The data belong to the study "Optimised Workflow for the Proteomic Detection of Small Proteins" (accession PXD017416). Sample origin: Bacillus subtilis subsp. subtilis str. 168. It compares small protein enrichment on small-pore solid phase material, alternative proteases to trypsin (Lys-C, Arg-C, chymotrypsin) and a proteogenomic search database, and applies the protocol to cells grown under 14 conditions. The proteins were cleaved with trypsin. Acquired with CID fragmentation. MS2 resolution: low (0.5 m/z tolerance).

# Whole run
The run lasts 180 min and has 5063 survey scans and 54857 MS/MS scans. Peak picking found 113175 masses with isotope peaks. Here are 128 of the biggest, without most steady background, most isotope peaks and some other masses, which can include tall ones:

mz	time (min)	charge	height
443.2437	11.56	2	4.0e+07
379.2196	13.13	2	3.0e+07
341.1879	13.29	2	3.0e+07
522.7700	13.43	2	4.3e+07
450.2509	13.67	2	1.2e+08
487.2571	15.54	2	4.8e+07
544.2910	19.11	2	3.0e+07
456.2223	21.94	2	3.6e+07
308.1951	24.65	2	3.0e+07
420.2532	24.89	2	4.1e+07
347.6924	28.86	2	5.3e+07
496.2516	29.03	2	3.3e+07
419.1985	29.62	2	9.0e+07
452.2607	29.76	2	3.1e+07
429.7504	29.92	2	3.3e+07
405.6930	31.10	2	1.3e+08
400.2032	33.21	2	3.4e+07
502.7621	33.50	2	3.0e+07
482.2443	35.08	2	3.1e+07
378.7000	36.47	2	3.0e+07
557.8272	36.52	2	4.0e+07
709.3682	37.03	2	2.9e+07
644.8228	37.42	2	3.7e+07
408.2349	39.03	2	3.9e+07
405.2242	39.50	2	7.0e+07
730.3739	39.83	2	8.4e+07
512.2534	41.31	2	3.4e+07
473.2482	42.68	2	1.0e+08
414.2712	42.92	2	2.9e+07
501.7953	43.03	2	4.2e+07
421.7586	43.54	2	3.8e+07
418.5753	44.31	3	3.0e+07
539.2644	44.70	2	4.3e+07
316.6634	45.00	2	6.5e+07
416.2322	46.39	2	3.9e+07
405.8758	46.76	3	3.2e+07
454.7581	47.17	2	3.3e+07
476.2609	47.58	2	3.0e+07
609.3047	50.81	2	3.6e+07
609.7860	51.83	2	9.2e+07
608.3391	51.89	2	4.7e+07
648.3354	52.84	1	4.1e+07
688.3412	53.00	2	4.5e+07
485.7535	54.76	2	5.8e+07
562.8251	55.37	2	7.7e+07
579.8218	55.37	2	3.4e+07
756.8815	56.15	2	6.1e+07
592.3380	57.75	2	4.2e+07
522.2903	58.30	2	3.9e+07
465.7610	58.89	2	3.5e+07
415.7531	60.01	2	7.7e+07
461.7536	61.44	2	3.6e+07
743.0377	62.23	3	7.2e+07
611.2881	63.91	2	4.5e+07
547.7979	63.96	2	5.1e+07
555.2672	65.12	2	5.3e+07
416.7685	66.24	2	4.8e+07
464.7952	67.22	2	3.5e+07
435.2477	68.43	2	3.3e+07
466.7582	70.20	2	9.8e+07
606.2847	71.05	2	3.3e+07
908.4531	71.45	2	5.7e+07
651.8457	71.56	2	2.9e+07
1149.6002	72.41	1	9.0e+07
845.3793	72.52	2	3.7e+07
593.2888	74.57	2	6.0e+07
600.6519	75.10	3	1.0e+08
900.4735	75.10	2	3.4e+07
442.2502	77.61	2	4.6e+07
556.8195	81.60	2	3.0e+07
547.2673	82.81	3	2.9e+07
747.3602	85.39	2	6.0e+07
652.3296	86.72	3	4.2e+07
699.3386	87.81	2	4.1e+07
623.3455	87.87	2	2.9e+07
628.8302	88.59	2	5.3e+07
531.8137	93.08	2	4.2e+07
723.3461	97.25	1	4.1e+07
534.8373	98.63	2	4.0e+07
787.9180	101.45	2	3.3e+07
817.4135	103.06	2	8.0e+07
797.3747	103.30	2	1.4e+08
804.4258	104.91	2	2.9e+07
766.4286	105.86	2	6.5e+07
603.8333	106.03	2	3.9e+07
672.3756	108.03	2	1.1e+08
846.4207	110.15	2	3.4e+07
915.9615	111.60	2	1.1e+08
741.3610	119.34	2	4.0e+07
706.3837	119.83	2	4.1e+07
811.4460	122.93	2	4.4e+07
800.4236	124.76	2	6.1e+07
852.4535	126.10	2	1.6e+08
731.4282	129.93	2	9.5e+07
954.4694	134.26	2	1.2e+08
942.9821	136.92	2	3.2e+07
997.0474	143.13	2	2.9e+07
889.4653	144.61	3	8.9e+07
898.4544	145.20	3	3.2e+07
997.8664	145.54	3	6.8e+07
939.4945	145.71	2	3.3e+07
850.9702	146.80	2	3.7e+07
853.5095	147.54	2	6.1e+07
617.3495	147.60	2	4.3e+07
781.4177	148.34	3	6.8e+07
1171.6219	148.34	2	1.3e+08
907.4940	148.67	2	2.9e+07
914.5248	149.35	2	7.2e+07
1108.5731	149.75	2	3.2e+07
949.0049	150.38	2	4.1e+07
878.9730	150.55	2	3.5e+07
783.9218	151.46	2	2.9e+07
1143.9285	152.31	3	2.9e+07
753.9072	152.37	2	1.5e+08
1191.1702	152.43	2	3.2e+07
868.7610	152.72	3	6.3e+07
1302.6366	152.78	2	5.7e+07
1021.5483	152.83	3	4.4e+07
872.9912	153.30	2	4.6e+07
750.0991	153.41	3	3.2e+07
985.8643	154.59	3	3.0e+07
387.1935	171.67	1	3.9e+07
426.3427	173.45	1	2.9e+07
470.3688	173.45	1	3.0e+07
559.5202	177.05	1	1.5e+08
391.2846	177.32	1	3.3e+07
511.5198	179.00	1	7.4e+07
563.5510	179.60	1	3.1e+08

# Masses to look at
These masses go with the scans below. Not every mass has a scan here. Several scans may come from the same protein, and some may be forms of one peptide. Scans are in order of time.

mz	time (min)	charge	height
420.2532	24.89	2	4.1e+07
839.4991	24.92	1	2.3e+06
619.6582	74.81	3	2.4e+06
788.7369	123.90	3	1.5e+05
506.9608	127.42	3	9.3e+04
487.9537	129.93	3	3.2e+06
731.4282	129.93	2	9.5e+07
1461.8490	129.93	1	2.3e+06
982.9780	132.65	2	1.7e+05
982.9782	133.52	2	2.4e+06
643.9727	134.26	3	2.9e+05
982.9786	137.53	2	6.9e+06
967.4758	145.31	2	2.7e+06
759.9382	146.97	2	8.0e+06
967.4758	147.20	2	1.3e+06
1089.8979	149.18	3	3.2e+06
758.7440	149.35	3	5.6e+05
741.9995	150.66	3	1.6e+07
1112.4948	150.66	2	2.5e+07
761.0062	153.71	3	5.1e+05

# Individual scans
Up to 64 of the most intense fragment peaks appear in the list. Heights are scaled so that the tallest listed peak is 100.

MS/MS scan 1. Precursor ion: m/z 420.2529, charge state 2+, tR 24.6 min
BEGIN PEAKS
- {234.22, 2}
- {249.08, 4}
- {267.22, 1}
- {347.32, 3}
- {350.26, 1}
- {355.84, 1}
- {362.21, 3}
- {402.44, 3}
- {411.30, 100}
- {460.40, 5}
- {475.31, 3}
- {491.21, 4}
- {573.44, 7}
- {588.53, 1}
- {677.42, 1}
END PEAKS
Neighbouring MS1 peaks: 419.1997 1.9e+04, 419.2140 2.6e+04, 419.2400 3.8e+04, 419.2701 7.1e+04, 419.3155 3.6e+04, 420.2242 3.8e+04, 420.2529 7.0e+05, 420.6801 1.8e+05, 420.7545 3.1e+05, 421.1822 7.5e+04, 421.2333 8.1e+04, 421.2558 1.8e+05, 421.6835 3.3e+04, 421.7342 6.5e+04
Sequences that fit: {"EHILLSK": "near certain"}
Protein: Elongation factor Tu (tuf, P33166)
Fragment annotation: 234.22 y2+ | 249.08 b2-H2O+ | 267.22 b2+ | 347.32 y3+ | 362.21 b3-H2O+ | 411.30 precursor-H2O++ | 460.40 y4+ | 475.31 b4-H2O+ | 573.44 y5+

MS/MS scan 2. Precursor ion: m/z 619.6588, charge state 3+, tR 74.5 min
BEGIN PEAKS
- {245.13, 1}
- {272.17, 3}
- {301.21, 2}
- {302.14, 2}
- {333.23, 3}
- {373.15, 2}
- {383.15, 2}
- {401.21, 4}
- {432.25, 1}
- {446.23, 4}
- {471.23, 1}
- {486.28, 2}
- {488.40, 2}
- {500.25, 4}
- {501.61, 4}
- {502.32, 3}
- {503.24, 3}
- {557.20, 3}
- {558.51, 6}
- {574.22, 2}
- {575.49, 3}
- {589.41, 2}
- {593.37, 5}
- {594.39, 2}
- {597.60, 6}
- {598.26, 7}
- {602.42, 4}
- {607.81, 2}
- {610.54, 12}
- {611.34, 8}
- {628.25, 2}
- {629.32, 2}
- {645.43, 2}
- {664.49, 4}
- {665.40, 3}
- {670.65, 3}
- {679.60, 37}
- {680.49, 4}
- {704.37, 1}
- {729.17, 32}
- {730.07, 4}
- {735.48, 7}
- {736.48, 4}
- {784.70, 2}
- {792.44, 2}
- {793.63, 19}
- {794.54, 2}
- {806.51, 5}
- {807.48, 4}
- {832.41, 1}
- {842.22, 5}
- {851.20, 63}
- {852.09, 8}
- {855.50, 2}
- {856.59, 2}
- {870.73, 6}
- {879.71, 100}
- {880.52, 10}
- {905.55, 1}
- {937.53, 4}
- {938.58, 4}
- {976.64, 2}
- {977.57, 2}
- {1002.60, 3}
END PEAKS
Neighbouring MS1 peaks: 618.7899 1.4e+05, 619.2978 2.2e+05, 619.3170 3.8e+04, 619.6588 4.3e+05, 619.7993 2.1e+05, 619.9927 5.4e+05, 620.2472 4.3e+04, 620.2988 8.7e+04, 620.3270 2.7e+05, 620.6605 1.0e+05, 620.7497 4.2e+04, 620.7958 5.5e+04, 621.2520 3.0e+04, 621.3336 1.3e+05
Sequences that fit: {"VGDEVEIIGLQEENK[+57.0215]K": "toss-up", "VGDEVEIIGLQEE[+57.0215]NKK": "long shot"}
These differ only in where the modification sits.
Protein: Elongation factor Tu (tuf, P33166), if the peptide is right
Fragment annotation (first sequence): 272.17 b3+ | 383.15 b4-H2O+ | 401.21 b4+ | 446.23 y3+ | 500.25 b5+ | 575.49 y4+ | 679.60 y11++ | 729.17 y12++ | 793.63 y13++ | 851.20 y14++ | 855.50 b8+ | 879.71 y15++ | 1002.60 y8+

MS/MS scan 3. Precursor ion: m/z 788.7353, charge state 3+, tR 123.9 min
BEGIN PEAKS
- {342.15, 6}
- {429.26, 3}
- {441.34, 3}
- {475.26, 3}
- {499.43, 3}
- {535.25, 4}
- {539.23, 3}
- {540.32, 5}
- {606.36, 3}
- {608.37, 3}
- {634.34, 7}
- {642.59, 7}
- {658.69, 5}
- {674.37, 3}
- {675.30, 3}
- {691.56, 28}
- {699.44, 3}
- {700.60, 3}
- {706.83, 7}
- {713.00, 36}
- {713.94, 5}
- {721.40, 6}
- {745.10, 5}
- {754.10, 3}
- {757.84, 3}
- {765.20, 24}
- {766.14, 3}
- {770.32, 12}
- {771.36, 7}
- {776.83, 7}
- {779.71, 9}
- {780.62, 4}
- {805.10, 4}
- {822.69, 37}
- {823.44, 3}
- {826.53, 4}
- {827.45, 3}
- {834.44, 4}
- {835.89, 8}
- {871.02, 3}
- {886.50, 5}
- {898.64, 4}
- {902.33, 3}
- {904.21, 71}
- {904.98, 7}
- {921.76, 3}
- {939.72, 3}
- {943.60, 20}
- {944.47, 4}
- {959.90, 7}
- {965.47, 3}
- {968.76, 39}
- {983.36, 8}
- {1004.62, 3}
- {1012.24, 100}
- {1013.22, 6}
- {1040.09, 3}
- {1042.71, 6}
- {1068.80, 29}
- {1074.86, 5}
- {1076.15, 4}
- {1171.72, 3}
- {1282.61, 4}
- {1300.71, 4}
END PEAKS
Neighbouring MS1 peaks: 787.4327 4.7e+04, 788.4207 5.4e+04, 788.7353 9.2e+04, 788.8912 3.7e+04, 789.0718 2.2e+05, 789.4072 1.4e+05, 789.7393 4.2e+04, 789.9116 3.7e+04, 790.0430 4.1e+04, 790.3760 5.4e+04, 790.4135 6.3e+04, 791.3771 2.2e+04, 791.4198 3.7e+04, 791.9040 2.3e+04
Sequences that fit: {"DLLSEYDFPGDDVPVVKGSALK": "near certain"}
Protein: Elongation factor Tu (tuf, P33166)
Fragment annotation: 342.15 b3+ | 429.26 b4+ | 475.26 y5+ | 691.56 y14++ | 713.00 y20+++ | 721.40 b6+ | 765.20 y15++ | 822.69 y16++ | 898.64 y9+ | 904.21 y17++ | 968.76 y18++ | 983.36 b8+ | 1012.24 y19++ | 1068.80 y20++

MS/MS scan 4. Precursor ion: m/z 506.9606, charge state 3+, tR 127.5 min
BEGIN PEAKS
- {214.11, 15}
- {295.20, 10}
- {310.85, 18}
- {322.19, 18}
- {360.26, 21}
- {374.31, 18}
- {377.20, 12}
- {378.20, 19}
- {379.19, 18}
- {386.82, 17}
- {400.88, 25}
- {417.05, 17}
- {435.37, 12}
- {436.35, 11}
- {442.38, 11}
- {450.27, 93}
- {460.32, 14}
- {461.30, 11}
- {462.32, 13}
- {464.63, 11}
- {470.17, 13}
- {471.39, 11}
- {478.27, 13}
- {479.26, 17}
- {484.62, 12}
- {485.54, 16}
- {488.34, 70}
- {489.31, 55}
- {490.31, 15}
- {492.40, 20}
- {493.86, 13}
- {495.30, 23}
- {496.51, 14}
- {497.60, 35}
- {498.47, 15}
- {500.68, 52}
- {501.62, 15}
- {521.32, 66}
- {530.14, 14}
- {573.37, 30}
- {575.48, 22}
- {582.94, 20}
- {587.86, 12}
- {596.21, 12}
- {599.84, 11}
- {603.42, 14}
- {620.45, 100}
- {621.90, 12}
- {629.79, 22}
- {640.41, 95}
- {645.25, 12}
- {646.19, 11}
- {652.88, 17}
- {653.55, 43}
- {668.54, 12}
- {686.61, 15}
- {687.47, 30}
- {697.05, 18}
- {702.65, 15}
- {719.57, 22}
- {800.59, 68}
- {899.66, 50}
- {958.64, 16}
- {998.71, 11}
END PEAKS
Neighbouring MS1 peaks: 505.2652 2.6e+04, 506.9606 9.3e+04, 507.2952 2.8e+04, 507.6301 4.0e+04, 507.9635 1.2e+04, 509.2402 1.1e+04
Sequences that fit: unknown

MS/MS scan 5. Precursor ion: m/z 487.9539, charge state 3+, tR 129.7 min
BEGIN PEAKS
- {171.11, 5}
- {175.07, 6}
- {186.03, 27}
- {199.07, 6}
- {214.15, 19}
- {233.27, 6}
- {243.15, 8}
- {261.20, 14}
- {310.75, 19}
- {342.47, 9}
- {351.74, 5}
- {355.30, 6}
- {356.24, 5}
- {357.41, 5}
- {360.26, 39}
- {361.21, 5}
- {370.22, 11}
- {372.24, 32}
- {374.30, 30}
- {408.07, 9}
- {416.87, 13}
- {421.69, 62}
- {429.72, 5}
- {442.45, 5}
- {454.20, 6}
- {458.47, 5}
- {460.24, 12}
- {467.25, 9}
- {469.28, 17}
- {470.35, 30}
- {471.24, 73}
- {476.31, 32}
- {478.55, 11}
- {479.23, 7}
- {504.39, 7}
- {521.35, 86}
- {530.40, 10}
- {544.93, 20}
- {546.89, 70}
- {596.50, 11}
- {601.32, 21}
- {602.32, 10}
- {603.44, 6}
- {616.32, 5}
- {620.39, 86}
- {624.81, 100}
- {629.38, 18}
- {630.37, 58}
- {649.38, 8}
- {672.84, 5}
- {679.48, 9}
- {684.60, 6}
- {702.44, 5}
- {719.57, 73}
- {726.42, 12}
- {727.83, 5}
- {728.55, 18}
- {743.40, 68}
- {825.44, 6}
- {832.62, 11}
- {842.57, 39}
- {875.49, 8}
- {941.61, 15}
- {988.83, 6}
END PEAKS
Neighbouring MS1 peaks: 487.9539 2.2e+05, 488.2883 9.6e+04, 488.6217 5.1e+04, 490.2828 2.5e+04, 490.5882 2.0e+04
Sequences that fit: {"NVGVPYIVVFLNK": "near certain"}
Protein: Elongation factor Tu (tuf, P33166)
Fragment annotation: 214.15 b2+ | 243.15 a3+ or y2-H2O+ | 261.20 y2+ | 310.75 y5++ | 360.26 y6++ | 370.22 b4+ | 372.24 b7++ | 374.30 y3+ | 416.87 y7++ | 421.69 b8++ | 467.25 b5+ | 471.24 b9++ | 504.39 y4-NH3+ | 521.35 y4+ | 544.93 b10++ | 546.89 y9++ | 596.50 y10++ | 601.32 b11++ | 620.39 y5+ | 624.81 y11++ | 630.37 b6+ | 649.38 b12-H2O++ | 702.44 y6-NH3+ | 719.57 y6+ | 726.42 b7-NH3+ | 743.40 b7+ | 832.62 y7+ | 842.57 b8+ | 941.61 b9+

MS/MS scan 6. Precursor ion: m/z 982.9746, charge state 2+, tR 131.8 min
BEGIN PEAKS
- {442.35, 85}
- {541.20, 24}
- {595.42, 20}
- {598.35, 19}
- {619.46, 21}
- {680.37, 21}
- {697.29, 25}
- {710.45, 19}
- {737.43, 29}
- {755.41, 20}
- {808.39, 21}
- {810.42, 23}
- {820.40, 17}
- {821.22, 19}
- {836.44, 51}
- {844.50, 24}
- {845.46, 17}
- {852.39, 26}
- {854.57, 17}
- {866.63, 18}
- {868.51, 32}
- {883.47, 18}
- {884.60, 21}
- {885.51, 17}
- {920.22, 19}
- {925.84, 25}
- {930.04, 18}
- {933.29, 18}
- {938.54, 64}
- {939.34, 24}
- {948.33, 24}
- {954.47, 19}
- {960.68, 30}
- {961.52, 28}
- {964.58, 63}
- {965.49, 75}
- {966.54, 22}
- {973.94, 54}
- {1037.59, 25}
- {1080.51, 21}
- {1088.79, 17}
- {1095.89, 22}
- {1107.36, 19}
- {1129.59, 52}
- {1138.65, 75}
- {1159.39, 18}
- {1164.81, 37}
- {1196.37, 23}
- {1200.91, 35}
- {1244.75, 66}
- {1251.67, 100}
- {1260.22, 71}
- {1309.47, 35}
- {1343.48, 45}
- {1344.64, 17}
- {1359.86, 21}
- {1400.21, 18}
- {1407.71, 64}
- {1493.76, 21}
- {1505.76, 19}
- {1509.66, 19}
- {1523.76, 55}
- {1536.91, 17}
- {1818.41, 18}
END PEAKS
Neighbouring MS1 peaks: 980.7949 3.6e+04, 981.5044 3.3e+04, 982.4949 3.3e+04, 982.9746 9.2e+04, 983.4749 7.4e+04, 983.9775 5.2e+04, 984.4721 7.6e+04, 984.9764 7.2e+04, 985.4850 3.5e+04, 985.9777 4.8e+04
Sequences that fit: {"DLLSEYDFPGD[+57.0215]DVPVVK": "toss-up", "DLLSEYDFPGDD[+57.0215]VPVVK": "long shot", "QEGNEGVLTVEVDAETFK": "long shot"}
Protein: Elongation factor Tu (tuf, P33166), if the peptide is right
Fragment annotation (first sequence): 442.35 y4+ | 808.39 a7+ | 810.42 y7-H2O+ | 836.44 b7+ | 885.51 y8+ | 965.49 b8-H2O+ or y9-NH3+ | 973.94 precursor-H2O++ | 1080.51 b9+ | 1129.59 y10+ | 1244.75 y11+ | 1309.47 b11+ | 1407.71 y12+ | 1505.76 b13-H2O+ | 1523.76 b13+ | 1536.91 y13+

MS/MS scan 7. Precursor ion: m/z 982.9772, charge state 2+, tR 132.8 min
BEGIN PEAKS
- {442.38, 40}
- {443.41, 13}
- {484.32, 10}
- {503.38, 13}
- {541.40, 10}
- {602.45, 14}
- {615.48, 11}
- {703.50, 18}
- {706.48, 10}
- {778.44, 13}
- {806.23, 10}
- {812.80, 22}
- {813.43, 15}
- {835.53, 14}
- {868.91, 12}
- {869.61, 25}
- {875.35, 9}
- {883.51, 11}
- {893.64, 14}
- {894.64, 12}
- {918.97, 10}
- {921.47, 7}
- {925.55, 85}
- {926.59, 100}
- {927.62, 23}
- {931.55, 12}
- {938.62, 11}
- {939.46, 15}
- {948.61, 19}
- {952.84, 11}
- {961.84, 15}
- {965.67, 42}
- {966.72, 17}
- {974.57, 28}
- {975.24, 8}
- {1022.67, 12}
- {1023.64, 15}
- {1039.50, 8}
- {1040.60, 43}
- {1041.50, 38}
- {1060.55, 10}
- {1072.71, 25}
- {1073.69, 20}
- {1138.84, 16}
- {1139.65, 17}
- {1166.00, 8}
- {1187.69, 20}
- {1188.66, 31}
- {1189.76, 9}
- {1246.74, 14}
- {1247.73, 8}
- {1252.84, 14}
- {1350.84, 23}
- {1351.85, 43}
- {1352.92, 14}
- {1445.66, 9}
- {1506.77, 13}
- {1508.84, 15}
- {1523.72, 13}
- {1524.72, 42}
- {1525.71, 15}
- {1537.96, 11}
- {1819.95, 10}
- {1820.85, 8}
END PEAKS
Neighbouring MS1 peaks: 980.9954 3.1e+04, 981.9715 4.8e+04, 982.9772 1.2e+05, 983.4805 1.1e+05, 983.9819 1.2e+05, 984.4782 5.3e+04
Sequences that fit: {"DLLSE[+57.0215]YDFPGDDVPVVK": "toss-up", "[+57.0215]-DLLSEYDFPGDDVPVVK": "long shot"}
These differ only in where the modification sits.
Protein: Elongation factor Tu (tuf, P33166), if the peptide is right
Fragment annotation (first sequence): 442.38 y4+ | 443.41 y4+ M+1 | 541.40 y5+ | 615.48 b5+ | 778.44 b6+ | 893.64 b7+ | 925.55 y9+ | 1040.60 b8+ | 1072.71 y10+ | 1073.69 y10+ M+1 | 1187.69 y11+ | 1350.84 y12+ | 1523.72 b13+

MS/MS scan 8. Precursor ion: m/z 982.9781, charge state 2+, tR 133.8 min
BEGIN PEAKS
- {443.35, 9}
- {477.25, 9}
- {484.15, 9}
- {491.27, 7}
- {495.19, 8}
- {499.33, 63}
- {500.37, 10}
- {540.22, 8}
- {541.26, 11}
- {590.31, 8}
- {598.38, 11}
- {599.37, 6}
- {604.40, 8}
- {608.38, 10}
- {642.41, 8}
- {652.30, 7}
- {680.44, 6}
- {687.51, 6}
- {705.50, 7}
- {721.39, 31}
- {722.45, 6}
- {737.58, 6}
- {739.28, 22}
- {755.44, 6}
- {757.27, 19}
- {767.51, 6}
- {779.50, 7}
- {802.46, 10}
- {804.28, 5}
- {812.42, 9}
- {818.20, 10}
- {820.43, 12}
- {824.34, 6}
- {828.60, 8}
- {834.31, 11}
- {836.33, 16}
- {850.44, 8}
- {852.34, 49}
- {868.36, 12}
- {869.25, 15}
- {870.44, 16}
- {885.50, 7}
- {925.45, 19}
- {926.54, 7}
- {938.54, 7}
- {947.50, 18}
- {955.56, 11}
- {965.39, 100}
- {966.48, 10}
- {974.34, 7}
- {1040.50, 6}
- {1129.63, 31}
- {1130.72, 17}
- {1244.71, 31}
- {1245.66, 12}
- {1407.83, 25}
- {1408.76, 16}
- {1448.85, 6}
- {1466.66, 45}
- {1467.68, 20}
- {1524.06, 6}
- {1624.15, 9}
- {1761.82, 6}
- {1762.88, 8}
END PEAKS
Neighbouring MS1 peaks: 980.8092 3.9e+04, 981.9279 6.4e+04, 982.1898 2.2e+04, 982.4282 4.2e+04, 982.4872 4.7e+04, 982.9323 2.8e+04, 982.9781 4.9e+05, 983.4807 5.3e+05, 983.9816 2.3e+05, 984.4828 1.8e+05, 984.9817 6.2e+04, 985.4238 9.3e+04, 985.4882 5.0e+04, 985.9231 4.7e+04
Sequences that fit: not identified

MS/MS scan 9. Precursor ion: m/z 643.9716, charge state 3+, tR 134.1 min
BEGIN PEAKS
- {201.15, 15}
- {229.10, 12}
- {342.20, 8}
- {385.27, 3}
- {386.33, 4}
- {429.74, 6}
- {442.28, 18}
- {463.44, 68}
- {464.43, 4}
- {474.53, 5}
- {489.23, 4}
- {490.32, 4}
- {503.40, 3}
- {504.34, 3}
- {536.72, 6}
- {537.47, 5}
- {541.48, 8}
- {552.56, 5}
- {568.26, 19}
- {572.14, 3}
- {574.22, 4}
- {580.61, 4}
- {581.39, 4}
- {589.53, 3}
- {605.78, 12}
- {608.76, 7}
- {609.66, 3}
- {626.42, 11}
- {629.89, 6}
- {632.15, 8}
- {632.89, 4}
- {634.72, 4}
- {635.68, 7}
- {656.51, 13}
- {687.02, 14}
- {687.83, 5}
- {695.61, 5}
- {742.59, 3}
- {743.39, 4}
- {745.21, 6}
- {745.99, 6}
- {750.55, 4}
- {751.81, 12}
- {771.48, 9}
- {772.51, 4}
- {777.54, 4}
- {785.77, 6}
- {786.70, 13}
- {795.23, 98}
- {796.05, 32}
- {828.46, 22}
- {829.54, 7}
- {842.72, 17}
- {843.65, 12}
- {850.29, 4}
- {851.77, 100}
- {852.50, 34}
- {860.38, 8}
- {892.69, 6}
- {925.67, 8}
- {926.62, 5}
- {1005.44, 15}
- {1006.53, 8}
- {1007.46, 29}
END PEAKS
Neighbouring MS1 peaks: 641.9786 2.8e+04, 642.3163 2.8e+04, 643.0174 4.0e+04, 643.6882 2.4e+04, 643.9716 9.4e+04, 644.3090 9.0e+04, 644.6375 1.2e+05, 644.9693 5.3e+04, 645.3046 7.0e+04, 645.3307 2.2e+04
Against scan 3, this peptide measures about 434.29 Da lighter. Recurring here: that scan's b3+. Shifted by that mass, divided by the ion's charge: scan 3's y16++ to 605.78 (y11++ here), y17++ to 687.02 (y12++ here), y18++ to 751.81 (y13++ here), y19++ to 795.23 (y14++ here), y20++ to 851.77 (y15++ here).
Sequences that fit: {"DLLSEYDFPGDDVPVVK + a sodium ion in place of a proton (+21.982 Da) (site open)": "very likely"}
Protein: Elongation factor Tu (tuf, P33166)
Fragment annotation: 201.15 a2+ | 229.10 b2+ | 342.20 b3+ | 442.28 y4+ | 463.44 y9++ | 503.40 b8++ | 536.72 y10++ | 541.48 y5+ | 605.78 y11++ | 656.51 y6+ | 687.02 y12++ | 751.81 y13++ | 771.48 y7+ | 772.51 y7+ M+1 | 795.23 y14++ | 828.46 y8+ | 829.54 y8+ M+1 | 851.77 y15++ | 1005.44 b8+ | 1006.53 b8+ M+1

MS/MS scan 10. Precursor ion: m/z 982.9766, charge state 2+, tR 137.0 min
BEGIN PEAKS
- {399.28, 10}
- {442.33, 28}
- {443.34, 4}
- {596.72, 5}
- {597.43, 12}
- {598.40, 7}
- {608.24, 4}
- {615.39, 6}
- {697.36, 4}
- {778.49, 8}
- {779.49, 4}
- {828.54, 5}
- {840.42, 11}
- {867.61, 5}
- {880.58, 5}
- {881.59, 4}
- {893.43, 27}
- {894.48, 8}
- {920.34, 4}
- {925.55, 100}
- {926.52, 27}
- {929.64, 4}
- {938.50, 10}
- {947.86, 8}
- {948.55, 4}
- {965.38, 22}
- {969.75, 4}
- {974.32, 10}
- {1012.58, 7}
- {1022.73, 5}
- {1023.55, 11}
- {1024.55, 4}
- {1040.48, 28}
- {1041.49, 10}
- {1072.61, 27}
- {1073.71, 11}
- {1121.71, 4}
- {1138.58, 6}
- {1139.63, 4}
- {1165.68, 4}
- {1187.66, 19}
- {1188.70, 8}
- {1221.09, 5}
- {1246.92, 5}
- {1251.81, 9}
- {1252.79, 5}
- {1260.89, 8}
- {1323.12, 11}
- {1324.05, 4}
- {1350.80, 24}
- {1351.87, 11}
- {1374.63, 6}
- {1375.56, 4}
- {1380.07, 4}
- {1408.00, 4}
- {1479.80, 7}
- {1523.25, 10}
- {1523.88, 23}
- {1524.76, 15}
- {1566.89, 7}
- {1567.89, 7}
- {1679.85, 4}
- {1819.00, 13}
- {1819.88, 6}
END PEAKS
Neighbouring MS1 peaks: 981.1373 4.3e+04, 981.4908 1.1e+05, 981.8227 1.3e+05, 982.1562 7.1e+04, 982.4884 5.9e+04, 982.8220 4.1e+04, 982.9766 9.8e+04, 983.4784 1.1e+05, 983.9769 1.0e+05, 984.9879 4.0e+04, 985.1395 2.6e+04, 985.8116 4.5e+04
Against scan 9, the neutral mass is about 35.05 Da heavier. Recurring here: that scan's y4+ and y8+. Moved by the same mass: scan 9's b8+ to 1040.48.
Sequences that fit: {"[+57.0215]-DLLSEYDFPGDDVPVVK": "likely"}
Protein: Elongation factor Tu (tuf, P33166), if the peptide is right
Fragment annotation: 399.28 b3+ | 442.33 y4+ | 443.34 y4+ M+1 | 597.43 b5-H2O+ | 615.39 b5+ | 778.49 b6+ | 779.49 b6+ M+1 | 828.54 y8+ | 840.42 y15++ | 893.43 b7+ | 894.48 b7+ M+1 | 925.55 y9+ | 926.52 y9+ M+1 | 974.32 precursor-H2O++ | 1012.58 a8+ | 1040.48 b8+ | 1041.49 b8+ M+1 | 1072.61 y10+ | 1073.71 y10+ M+1 | 1187.66 y11+ | 1188.70 y11+ M+1 | 1350.80 y12+ | 1351.87 y12+ M+1 | 1479.80 y13+ | 1523.88 b13+ | 1524.76 b13+ M+1 | 1566.89 y14+ | 1567.89 y14+ M+1 | 1679.85 y15+ | 1819.00 b16+ | 1819.88 b16+ M+1

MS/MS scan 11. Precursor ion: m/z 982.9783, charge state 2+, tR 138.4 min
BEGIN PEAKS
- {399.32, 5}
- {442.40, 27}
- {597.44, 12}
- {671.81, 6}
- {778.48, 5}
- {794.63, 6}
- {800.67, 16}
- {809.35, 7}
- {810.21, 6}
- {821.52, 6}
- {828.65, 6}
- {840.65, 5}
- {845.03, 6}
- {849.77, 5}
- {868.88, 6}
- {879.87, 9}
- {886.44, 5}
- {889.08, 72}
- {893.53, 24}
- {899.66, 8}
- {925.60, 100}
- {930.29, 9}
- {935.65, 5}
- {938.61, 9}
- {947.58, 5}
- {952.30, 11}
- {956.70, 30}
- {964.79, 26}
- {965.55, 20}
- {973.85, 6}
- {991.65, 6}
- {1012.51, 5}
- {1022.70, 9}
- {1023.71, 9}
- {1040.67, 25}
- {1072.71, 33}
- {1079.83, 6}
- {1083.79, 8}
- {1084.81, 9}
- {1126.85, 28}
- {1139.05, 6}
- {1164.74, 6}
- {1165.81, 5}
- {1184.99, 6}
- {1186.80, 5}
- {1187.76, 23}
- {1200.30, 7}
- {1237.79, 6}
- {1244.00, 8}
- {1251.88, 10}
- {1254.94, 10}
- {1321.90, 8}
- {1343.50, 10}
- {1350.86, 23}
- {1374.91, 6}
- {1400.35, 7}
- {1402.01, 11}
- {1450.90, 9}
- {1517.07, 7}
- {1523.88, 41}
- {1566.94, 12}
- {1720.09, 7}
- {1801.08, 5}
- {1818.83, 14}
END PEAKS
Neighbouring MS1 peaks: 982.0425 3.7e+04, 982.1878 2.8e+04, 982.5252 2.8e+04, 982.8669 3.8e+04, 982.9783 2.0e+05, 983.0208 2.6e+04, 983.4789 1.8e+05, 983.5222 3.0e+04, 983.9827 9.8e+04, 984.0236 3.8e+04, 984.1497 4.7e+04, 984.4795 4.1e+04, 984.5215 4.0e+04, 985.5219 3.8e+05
Compared with scan 9, this peptide measures about 35.05 Da heavier. The peaks in common include scan 9's y4+ and y8+. Moved by the same mass: that scan's b8+ to 1040.67.
Sequences that fit: {"[+57.0215]-DLLSEYDFPGDDVPVVK": "likely"}
Protein: Elongation factor Tu (tuf, P33166), if the peptide is right
Fragment annotation: 399.32 b3+ | 442.40 y4+ | 597.44 b5-H2O+ | 778.48 b6+ | 828.65 y8+ | 840.65 y15++ | 893.53 b7+ | 925.60 y9+ | 1012.51 a8+ | 1022.70 b8-H2O+ | 1040.67 b8+ | 1072.71 y10+ | 1187.76 y11+ | 1350.86 y12+ | 1523.88 b13+ | 1566.94 y14+ | 1720.09 b15+ | 1801.08 b16-H2O+ | 1818.83 b16+

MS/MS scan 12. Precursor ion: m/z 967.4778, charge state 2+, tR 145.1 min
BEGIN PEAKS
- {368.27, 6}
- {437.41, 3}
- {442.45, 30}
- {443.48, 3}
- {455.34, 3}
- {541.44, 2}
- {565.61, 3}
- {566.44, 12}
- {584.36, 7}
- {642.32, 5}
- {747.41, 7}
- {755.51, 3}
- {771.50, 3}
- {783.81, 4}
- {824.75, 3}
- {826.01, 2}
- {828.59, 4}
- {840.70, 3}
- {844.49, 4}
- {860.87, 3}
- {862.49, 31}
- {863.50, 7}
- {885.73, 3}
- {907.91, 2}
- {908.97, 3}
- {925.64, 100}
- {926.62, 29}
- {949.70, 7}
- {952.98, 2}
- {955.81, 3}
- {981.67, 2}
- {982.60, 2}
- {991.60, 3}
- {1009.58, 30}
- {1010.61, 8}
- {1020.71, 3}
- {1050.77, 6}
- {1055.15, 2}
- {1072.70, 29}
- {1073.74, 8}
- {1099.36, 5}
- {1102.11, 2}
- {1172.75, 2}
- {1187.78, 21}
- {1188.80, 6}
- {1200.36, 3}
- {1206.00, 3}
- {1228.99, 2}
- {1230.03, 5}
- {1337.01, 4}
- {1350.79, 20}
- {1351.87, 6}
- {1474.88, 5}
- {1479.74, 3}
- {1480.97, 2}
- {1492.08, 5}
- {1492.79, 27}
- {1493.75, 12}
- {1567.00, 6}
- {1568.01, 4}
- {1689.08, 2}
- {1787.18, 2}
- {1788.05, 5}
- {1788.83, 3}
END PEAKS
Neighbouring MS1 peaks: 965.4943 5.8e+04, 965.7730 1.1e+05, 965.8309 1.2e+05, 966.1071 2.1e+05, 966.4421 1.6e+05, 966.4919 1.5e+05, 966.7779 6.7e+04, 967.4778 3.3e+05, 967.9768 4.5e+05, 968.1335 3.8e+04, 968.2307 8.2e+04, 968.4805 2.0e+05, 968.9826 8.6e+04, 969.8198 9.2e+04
Relative to scan 9, the neutral mass is about 4.05 Da heavier. The peaks in common include that scan's y4+, y5+, y7+ and y8+. Moved by the same mass: scan 9's b8+ to 1009.58.
Sequences that fit: {"[+26.0157]-DLLSEYDFPGDDVPVVK": "very likely"}
Protein: Elongation factor Tu (tuf, P33166)
Fragment annotation: 368.27 b3+ | 437.41 b4-H2O+ | 442.45 y4+ | 443.48 y4+ M+1 | 455.34 b4+ | 541.44 y5+ | 566.44 b5-H2O+ | 584.36 b5+ | 747.41 b6+ | 771.50 y7+ | 828.59 y8+ | 840.70 y15++ | 844.49 b7-H2O+ | 862.49 b7+ | 863.50 b7+ M+1 | 925.64 y9+ | 926.62 y9+ M+1 | 981.67 a8+ | 991.60 b8-H2O+ | 1009.58 b8+ | 1010.61 b8+ M+1 | 1072.70 y10+ | 1073.74 y10+ M+1 | 1187.78 y11+ | 1188.80 y11+ M+1 | 1350.79 y12+ | 1351.87 y12+ M+1 | 1474.88 b13-H2O+ | 1479.74 y13+ | 1492.79 b13+ | 1493.75 b13+ M+1 | 1567.00 y14+ | 1568.01 y14+ M+1 | 1788.05 b16+

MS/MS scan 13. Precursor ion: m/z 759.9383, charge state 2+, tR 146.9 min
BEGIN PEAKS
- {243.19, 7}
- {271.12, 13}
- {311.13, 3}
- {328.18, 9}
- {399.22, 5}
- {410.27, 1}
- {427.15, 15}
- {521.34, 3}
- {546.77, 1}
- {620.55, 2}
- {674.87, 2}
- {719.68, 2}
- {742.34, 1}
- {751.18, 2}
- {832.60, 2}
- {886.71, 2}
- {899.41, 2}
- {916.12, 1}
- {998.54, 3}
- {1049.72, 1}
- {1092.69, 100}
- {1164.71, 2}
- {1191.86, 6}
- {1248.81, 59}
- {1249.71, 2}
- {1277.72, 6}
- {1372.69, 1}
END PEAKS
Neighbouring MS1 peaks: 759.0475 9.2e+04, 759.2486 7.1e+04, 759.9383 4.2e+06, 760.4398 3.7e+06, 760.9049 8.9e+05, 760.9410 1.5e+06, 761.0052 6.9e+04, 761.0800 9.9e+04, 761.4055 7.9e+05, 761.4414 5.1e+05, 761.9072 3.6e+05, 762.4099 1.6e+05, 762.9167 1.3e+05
Compared with scan 5, the neutral mass is about 57.02 Da heavier. Recurring here: that scan's y4+, y6+ and y7+. Moved by the same mass: that scan's b2+ to 271.12, b4+ to 427.15, b9+ to 998.54.
Sequences that fit: {"[+57.0215]-NVGVPYIVVFLNK": "likely"}
Protein: Elongation factor Tu (tuf, P33166), if the peptide is right
Fragment annotation: 271.12 b2+ | 311.13 b3-NH3+ | 328.18 b3+ | 399.22 a4+ | 410.27 b4-NH3+ | 427.15 b4+ | 521.34 y4+ | 719.68 y6+ | 832.60 y7+ | 998.54 b9+ | 1092.69 y9+ | 1191.86 y10+ | 1248.81 y11+ | 1249.71 y11+ M+1 | 1372.69 b12+

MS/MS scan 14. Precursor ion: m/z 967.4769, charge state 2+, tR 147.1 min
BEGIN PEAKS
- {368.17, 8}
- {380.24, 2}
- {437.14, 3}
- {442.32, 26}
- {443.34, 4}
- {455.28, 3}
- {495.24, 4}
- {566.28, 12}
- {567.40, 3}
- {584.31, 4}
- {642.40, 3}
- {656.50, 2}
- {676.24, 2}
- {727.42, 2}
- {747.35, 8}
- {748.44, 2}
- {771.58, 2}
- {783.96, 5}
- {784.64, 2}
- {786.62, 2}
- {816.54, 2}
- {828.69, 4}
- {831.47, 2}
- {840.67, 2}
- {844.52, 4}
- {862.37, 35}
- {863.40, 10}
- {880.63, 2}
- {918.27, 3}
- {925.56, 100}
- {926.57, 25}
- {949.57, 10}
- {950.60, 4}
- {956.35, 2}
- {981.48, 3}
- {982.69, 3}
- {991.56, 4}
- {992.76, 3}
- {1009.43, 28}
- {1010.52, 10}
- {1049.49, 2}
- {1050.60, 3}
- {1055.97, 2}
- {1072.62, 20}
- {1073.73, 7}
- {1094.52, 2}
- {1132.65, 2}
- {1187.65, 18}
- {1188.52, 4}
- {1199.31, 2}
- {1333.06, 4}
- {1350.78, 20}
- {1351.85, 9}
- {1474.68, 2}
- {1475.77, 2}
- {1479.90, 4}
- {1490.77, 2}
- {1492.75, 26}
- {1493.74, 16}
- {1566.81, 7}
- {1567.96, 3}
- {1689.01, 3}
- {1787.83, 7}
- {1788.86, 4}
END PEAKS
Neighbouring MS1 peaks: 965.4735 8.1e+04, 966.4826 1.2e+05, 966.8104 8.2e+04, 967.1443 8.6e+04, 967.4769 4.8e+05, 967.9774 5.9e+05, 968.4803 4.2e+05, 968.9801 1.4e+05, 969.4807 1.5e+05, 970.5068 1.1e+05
Same precursor as scan 12, but 2 min later. Recurring here: scan 12's b16+, y4+, y9+, y10+, y11+, y12+, y14+ and y15++.
Sequences that fit: {"[+26.0157]-DLLSEYDFPGDDVPVVK": "very likely"}
Protein: Elongation factor Tu (tuf, P33166)
Fragment annotation: 368.17 b3+ | 437.14 b4-H2O+ | 442.32 y4+ | 443.34 y4+ M+1 | 455.28 b4+ | 566.28 b5-H2O+ | 567.40 b5-H2O+ M+1 | 584.31 b5+ | 656.50 y6+ | 747.35 b6+ | 748.44 b6+ M+1 | 783.96 y14++ | 840.67 y15++ | 844.52 b7-H2O+ | 862.37 b7+ | 863.40 b7+ M+1 | 925.56 y9+ | 926.57 y9+ M+1 | 981.48 a8+ | 991.56 b8-H2O+ | 1009.43 b8+ | 1010.52 b8+ M+1 | 1072.62 y10+ | 1073.73 y10+ M+1 | 1187.65 y11+ | 1188.52 y11+ M+1 | 1350.78 y12+ | 1351.85 y12+ M+1 | 1474.68 b13-H2O+ | 1475.77 b13-H2O+ M+1 | 1492.75 b13+ | 1493.74 b13+ M+1 | 1566.81 y14+ | 1567.96 y14+ M+1 | 1689.01 b15+ | 1787.83 b16+ | 1788.86 b16+ M+1

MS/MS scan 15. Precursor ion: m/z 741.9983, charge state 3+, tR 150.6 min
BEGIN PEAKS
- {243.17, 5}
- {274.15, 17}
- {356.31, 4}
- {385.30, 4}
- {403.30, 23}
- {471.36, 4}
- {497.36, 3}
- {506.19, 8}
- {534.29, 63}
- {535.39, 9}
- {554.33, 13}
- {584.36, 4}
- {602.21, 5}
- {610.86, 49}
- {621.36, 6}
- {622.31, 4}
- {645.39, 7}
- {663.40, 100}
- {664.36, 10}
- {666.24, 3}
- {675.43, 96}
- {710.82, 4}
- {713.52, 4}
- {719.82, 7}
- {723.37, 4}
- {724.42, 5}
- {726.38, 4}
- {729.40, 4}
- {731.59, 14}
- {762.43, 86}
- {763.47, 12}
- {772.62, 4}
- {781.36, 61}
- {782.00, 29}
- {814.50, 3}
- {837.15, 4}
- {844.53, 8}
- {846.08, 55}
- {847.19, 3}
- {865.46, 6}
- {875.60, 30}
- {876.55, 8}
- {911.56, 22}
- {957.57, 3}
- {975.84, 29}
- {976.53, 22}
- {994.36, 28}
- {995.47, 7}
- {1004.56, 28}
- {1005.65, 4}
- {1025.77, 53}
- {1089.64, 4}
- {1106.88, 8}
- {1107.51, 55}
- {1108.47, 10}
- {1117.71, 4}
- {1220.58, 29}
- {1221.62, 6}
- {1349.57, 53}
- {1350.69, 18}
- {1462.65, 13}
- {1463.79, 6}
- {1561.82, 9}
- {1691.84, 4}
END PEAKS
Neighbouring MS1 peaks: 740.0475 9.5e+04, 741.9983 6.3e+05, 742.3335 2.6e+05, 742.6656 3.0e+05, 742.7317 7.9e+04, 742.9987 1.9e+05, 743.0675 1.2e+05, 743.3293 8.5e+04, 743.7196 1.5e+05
Sequences that fit: {"C[+57.0215]DMVDDEELLELVEMEVR": "near certain"}
Protein: Elongation factor Tu (tuf, P33166)
Fragment annotation: 274.15 y2+ | 385.30 y3-H2O+ | 403.30 y3+ | 506.19 b4+ | 534.29 y4+ | 535.39 y4+ M+1 | 554.33 b9++ | 610.86 b10++ | 621.36 b5+ | 645.39 y5-H2O+ | 663.40 y5+ | 664.36 y5+ M+1 | 666.24 b11-H2O++ | 675.43 b11++ | 762.43 y6+ | 763.47 y6+ M+1 | 772.62 b13-H2O++ | 781.36 b13++ | 846.08 b14++ | 865.46 b7+ | 875.60 y7+ | 876.55 y7+ M+1 | 911.56 b15++ | 975.84 b16++ | 994.36 b8+ | 995.47 b8+ M+1 | 1004.56 y8+ | 1005.65 y8+ M+1 | 1025.77 b17++ | 1107.51 b9+ | 1108.47 b9+ M+1 | 1117.71 y9+ | 1220.58 b10+ | 1221.62 b10+ M+1 | 1349.57 b11+ | 1350.69 b11+ M+1 | 1462.65 b12+ | 1463.79 b12+ M+1 | 1561.82 b13+

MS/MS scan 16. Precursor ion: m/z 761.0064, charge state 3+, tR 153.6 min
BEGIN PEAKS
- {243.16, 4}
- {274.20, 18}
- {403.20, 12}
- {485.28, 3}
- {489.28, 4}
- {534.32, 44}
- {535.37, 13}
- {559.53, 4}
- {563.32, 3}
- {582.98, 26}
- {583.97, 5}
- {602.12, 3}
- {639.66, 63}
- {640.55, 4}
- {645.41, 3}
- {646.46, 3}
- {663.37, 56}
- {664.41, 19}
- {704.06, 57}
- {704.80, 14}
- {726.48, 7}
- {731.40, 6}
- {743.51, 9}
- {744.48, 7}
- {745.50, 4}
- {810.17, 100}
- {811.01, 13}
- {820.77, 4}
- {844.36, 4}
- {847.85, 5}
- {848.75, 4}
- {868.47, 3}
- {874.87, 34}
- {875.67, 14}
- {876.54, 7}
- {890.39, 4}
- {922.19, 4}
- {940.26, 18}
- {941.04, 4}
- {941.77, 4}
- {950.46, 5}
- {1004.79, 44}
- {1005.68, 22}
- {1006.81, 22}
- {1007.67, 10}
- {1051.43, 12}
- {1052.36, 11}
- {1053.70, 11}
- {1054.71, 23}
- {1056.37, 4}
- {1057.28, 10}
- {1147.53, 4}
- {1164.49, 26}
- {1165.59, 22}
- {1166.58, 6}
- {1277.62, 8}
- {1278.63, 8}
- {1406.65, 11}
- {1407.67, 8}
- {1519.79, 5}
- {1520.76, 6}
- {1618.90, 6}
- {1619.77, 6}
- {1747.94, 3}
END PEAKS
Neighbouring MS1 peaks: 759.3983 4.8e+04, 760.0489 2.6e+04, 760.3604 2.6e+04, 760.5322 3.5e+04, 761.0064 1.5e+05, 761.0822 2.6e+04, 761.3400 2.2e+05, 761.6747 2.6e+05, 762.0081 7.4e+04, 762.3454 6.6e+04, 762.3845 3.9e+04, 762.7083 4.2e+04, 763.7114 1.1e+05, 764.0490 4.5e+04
Sequences that fit: {"[+57.0215]-C[+57.0215]DMVDDEELLELVEMEVR": "long shot", "C[+57.0215]DM[+57.0215]VDDEELLELVEMEVR": "long shot", "C[+57.0215]D[+57.0215]MVDDEELLELVEMEVR": "long shot", "C[+57.0215]DMVDDE[+57.0215]ELLELVEMEVR": "long shot"}
These differ only in where the modification sits.
Protein: Elongation factor Tu (tuf, P33166), if the peptide is right
Fragment annotation (first sequence): 274.20 y2+ | 403.20 y3+ | 534.32 y4+ | 535.37 y4+ M+1 | 559.53 y9++ | 563.32 b4+ | 582.98 b9++ | 639.66 b10++ | 645.41 y5-H2O+ | 663.37 y5+ | 664.41 y5+ M+1 | 704.06 b11++ | 810.17 b13++ | 874.87 b14++ | 940.26 b15++ | 1004.79 b16++ | 1051.43 b8+ | 1164.49 b9+ | 1165.59 b9+ M+1 | 1277.62 b10+ | 1278.63 b10+ M+1 | 1406.65 b11+ | 1407.67 b11+ M+1 | 1519.79 b12+ | 1618.90 b13+ | 1619.77 b13+ M+1 | 1747.94 b14+

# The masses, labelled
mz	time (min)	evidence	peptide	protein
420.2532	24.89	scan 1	EHILLSK	tuf
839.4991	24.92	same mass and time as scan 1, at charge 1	EHILLSK	tuf
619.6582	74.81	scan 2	VGDEVEIIGLQEENK[+57.0215]K (only a guess)	tuf, if the peptide is right
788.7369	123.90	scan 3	DLLSEYDFPGDDVPVVKGSALK	tuf
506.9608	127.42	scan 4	unlabelled	-
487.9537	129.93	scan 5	NVGVPYIVVFLNK	tuf
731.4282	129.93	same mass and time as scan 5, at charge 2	NVGVPYIVVFLNK	tuf
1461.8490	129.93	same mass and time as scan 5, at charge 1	NVGVPYIVVFLNK	tuf
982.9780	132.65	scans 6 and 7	DLLSE[+57.0215]YDFPGDDVPVVK (uncertain)	tuf, if the peptide is right
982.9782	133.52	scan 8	unlabelled	-
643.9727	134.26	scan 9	DLLSEYDFPGDDVPVVK plus a sodium ion in place of a proton (+21.982 Da), site not determined	tuf
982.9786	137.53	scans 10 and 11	[+57.0215]-DLLSEYDFPGDDVPVVK (uncertain)	tuf, if the peptide is right
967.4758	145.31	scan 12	[+26.0157]-DLLSEYDFPGDDVPVVK	tuf
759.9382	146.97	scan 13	[+57.0215]-NVGVPYIVVFLNK (uncertain)	tuf, if the peptide is right
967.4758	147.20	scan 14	[+26.0157]-DLLSEYDFPGDDVPVVK	tuf
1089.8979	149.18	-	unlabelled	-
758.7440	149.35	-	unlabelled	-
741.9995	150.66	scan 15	C[+57.0215]DMVDDEELLELVEMEVR	tuf
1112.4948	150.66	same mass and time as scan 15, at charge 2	C[+57.0215]DMVDDEELLELVEMEVR	tuf
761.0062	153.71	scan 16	[+57.0215]-C[+57.0215]DMVDDEELLELVEMEVR (only a guess)	tuf, if the peptide is right

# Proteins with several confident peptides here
- Scans 1, 3, 5, 9, 12, 14 and 15: 5 peptides of Elongation factor Tu (tuf, P33166). These scans cover residues 119-178 of its 396 residues. Scans 2, 6, 7, 10, 11, 13 and 16 may belong here too.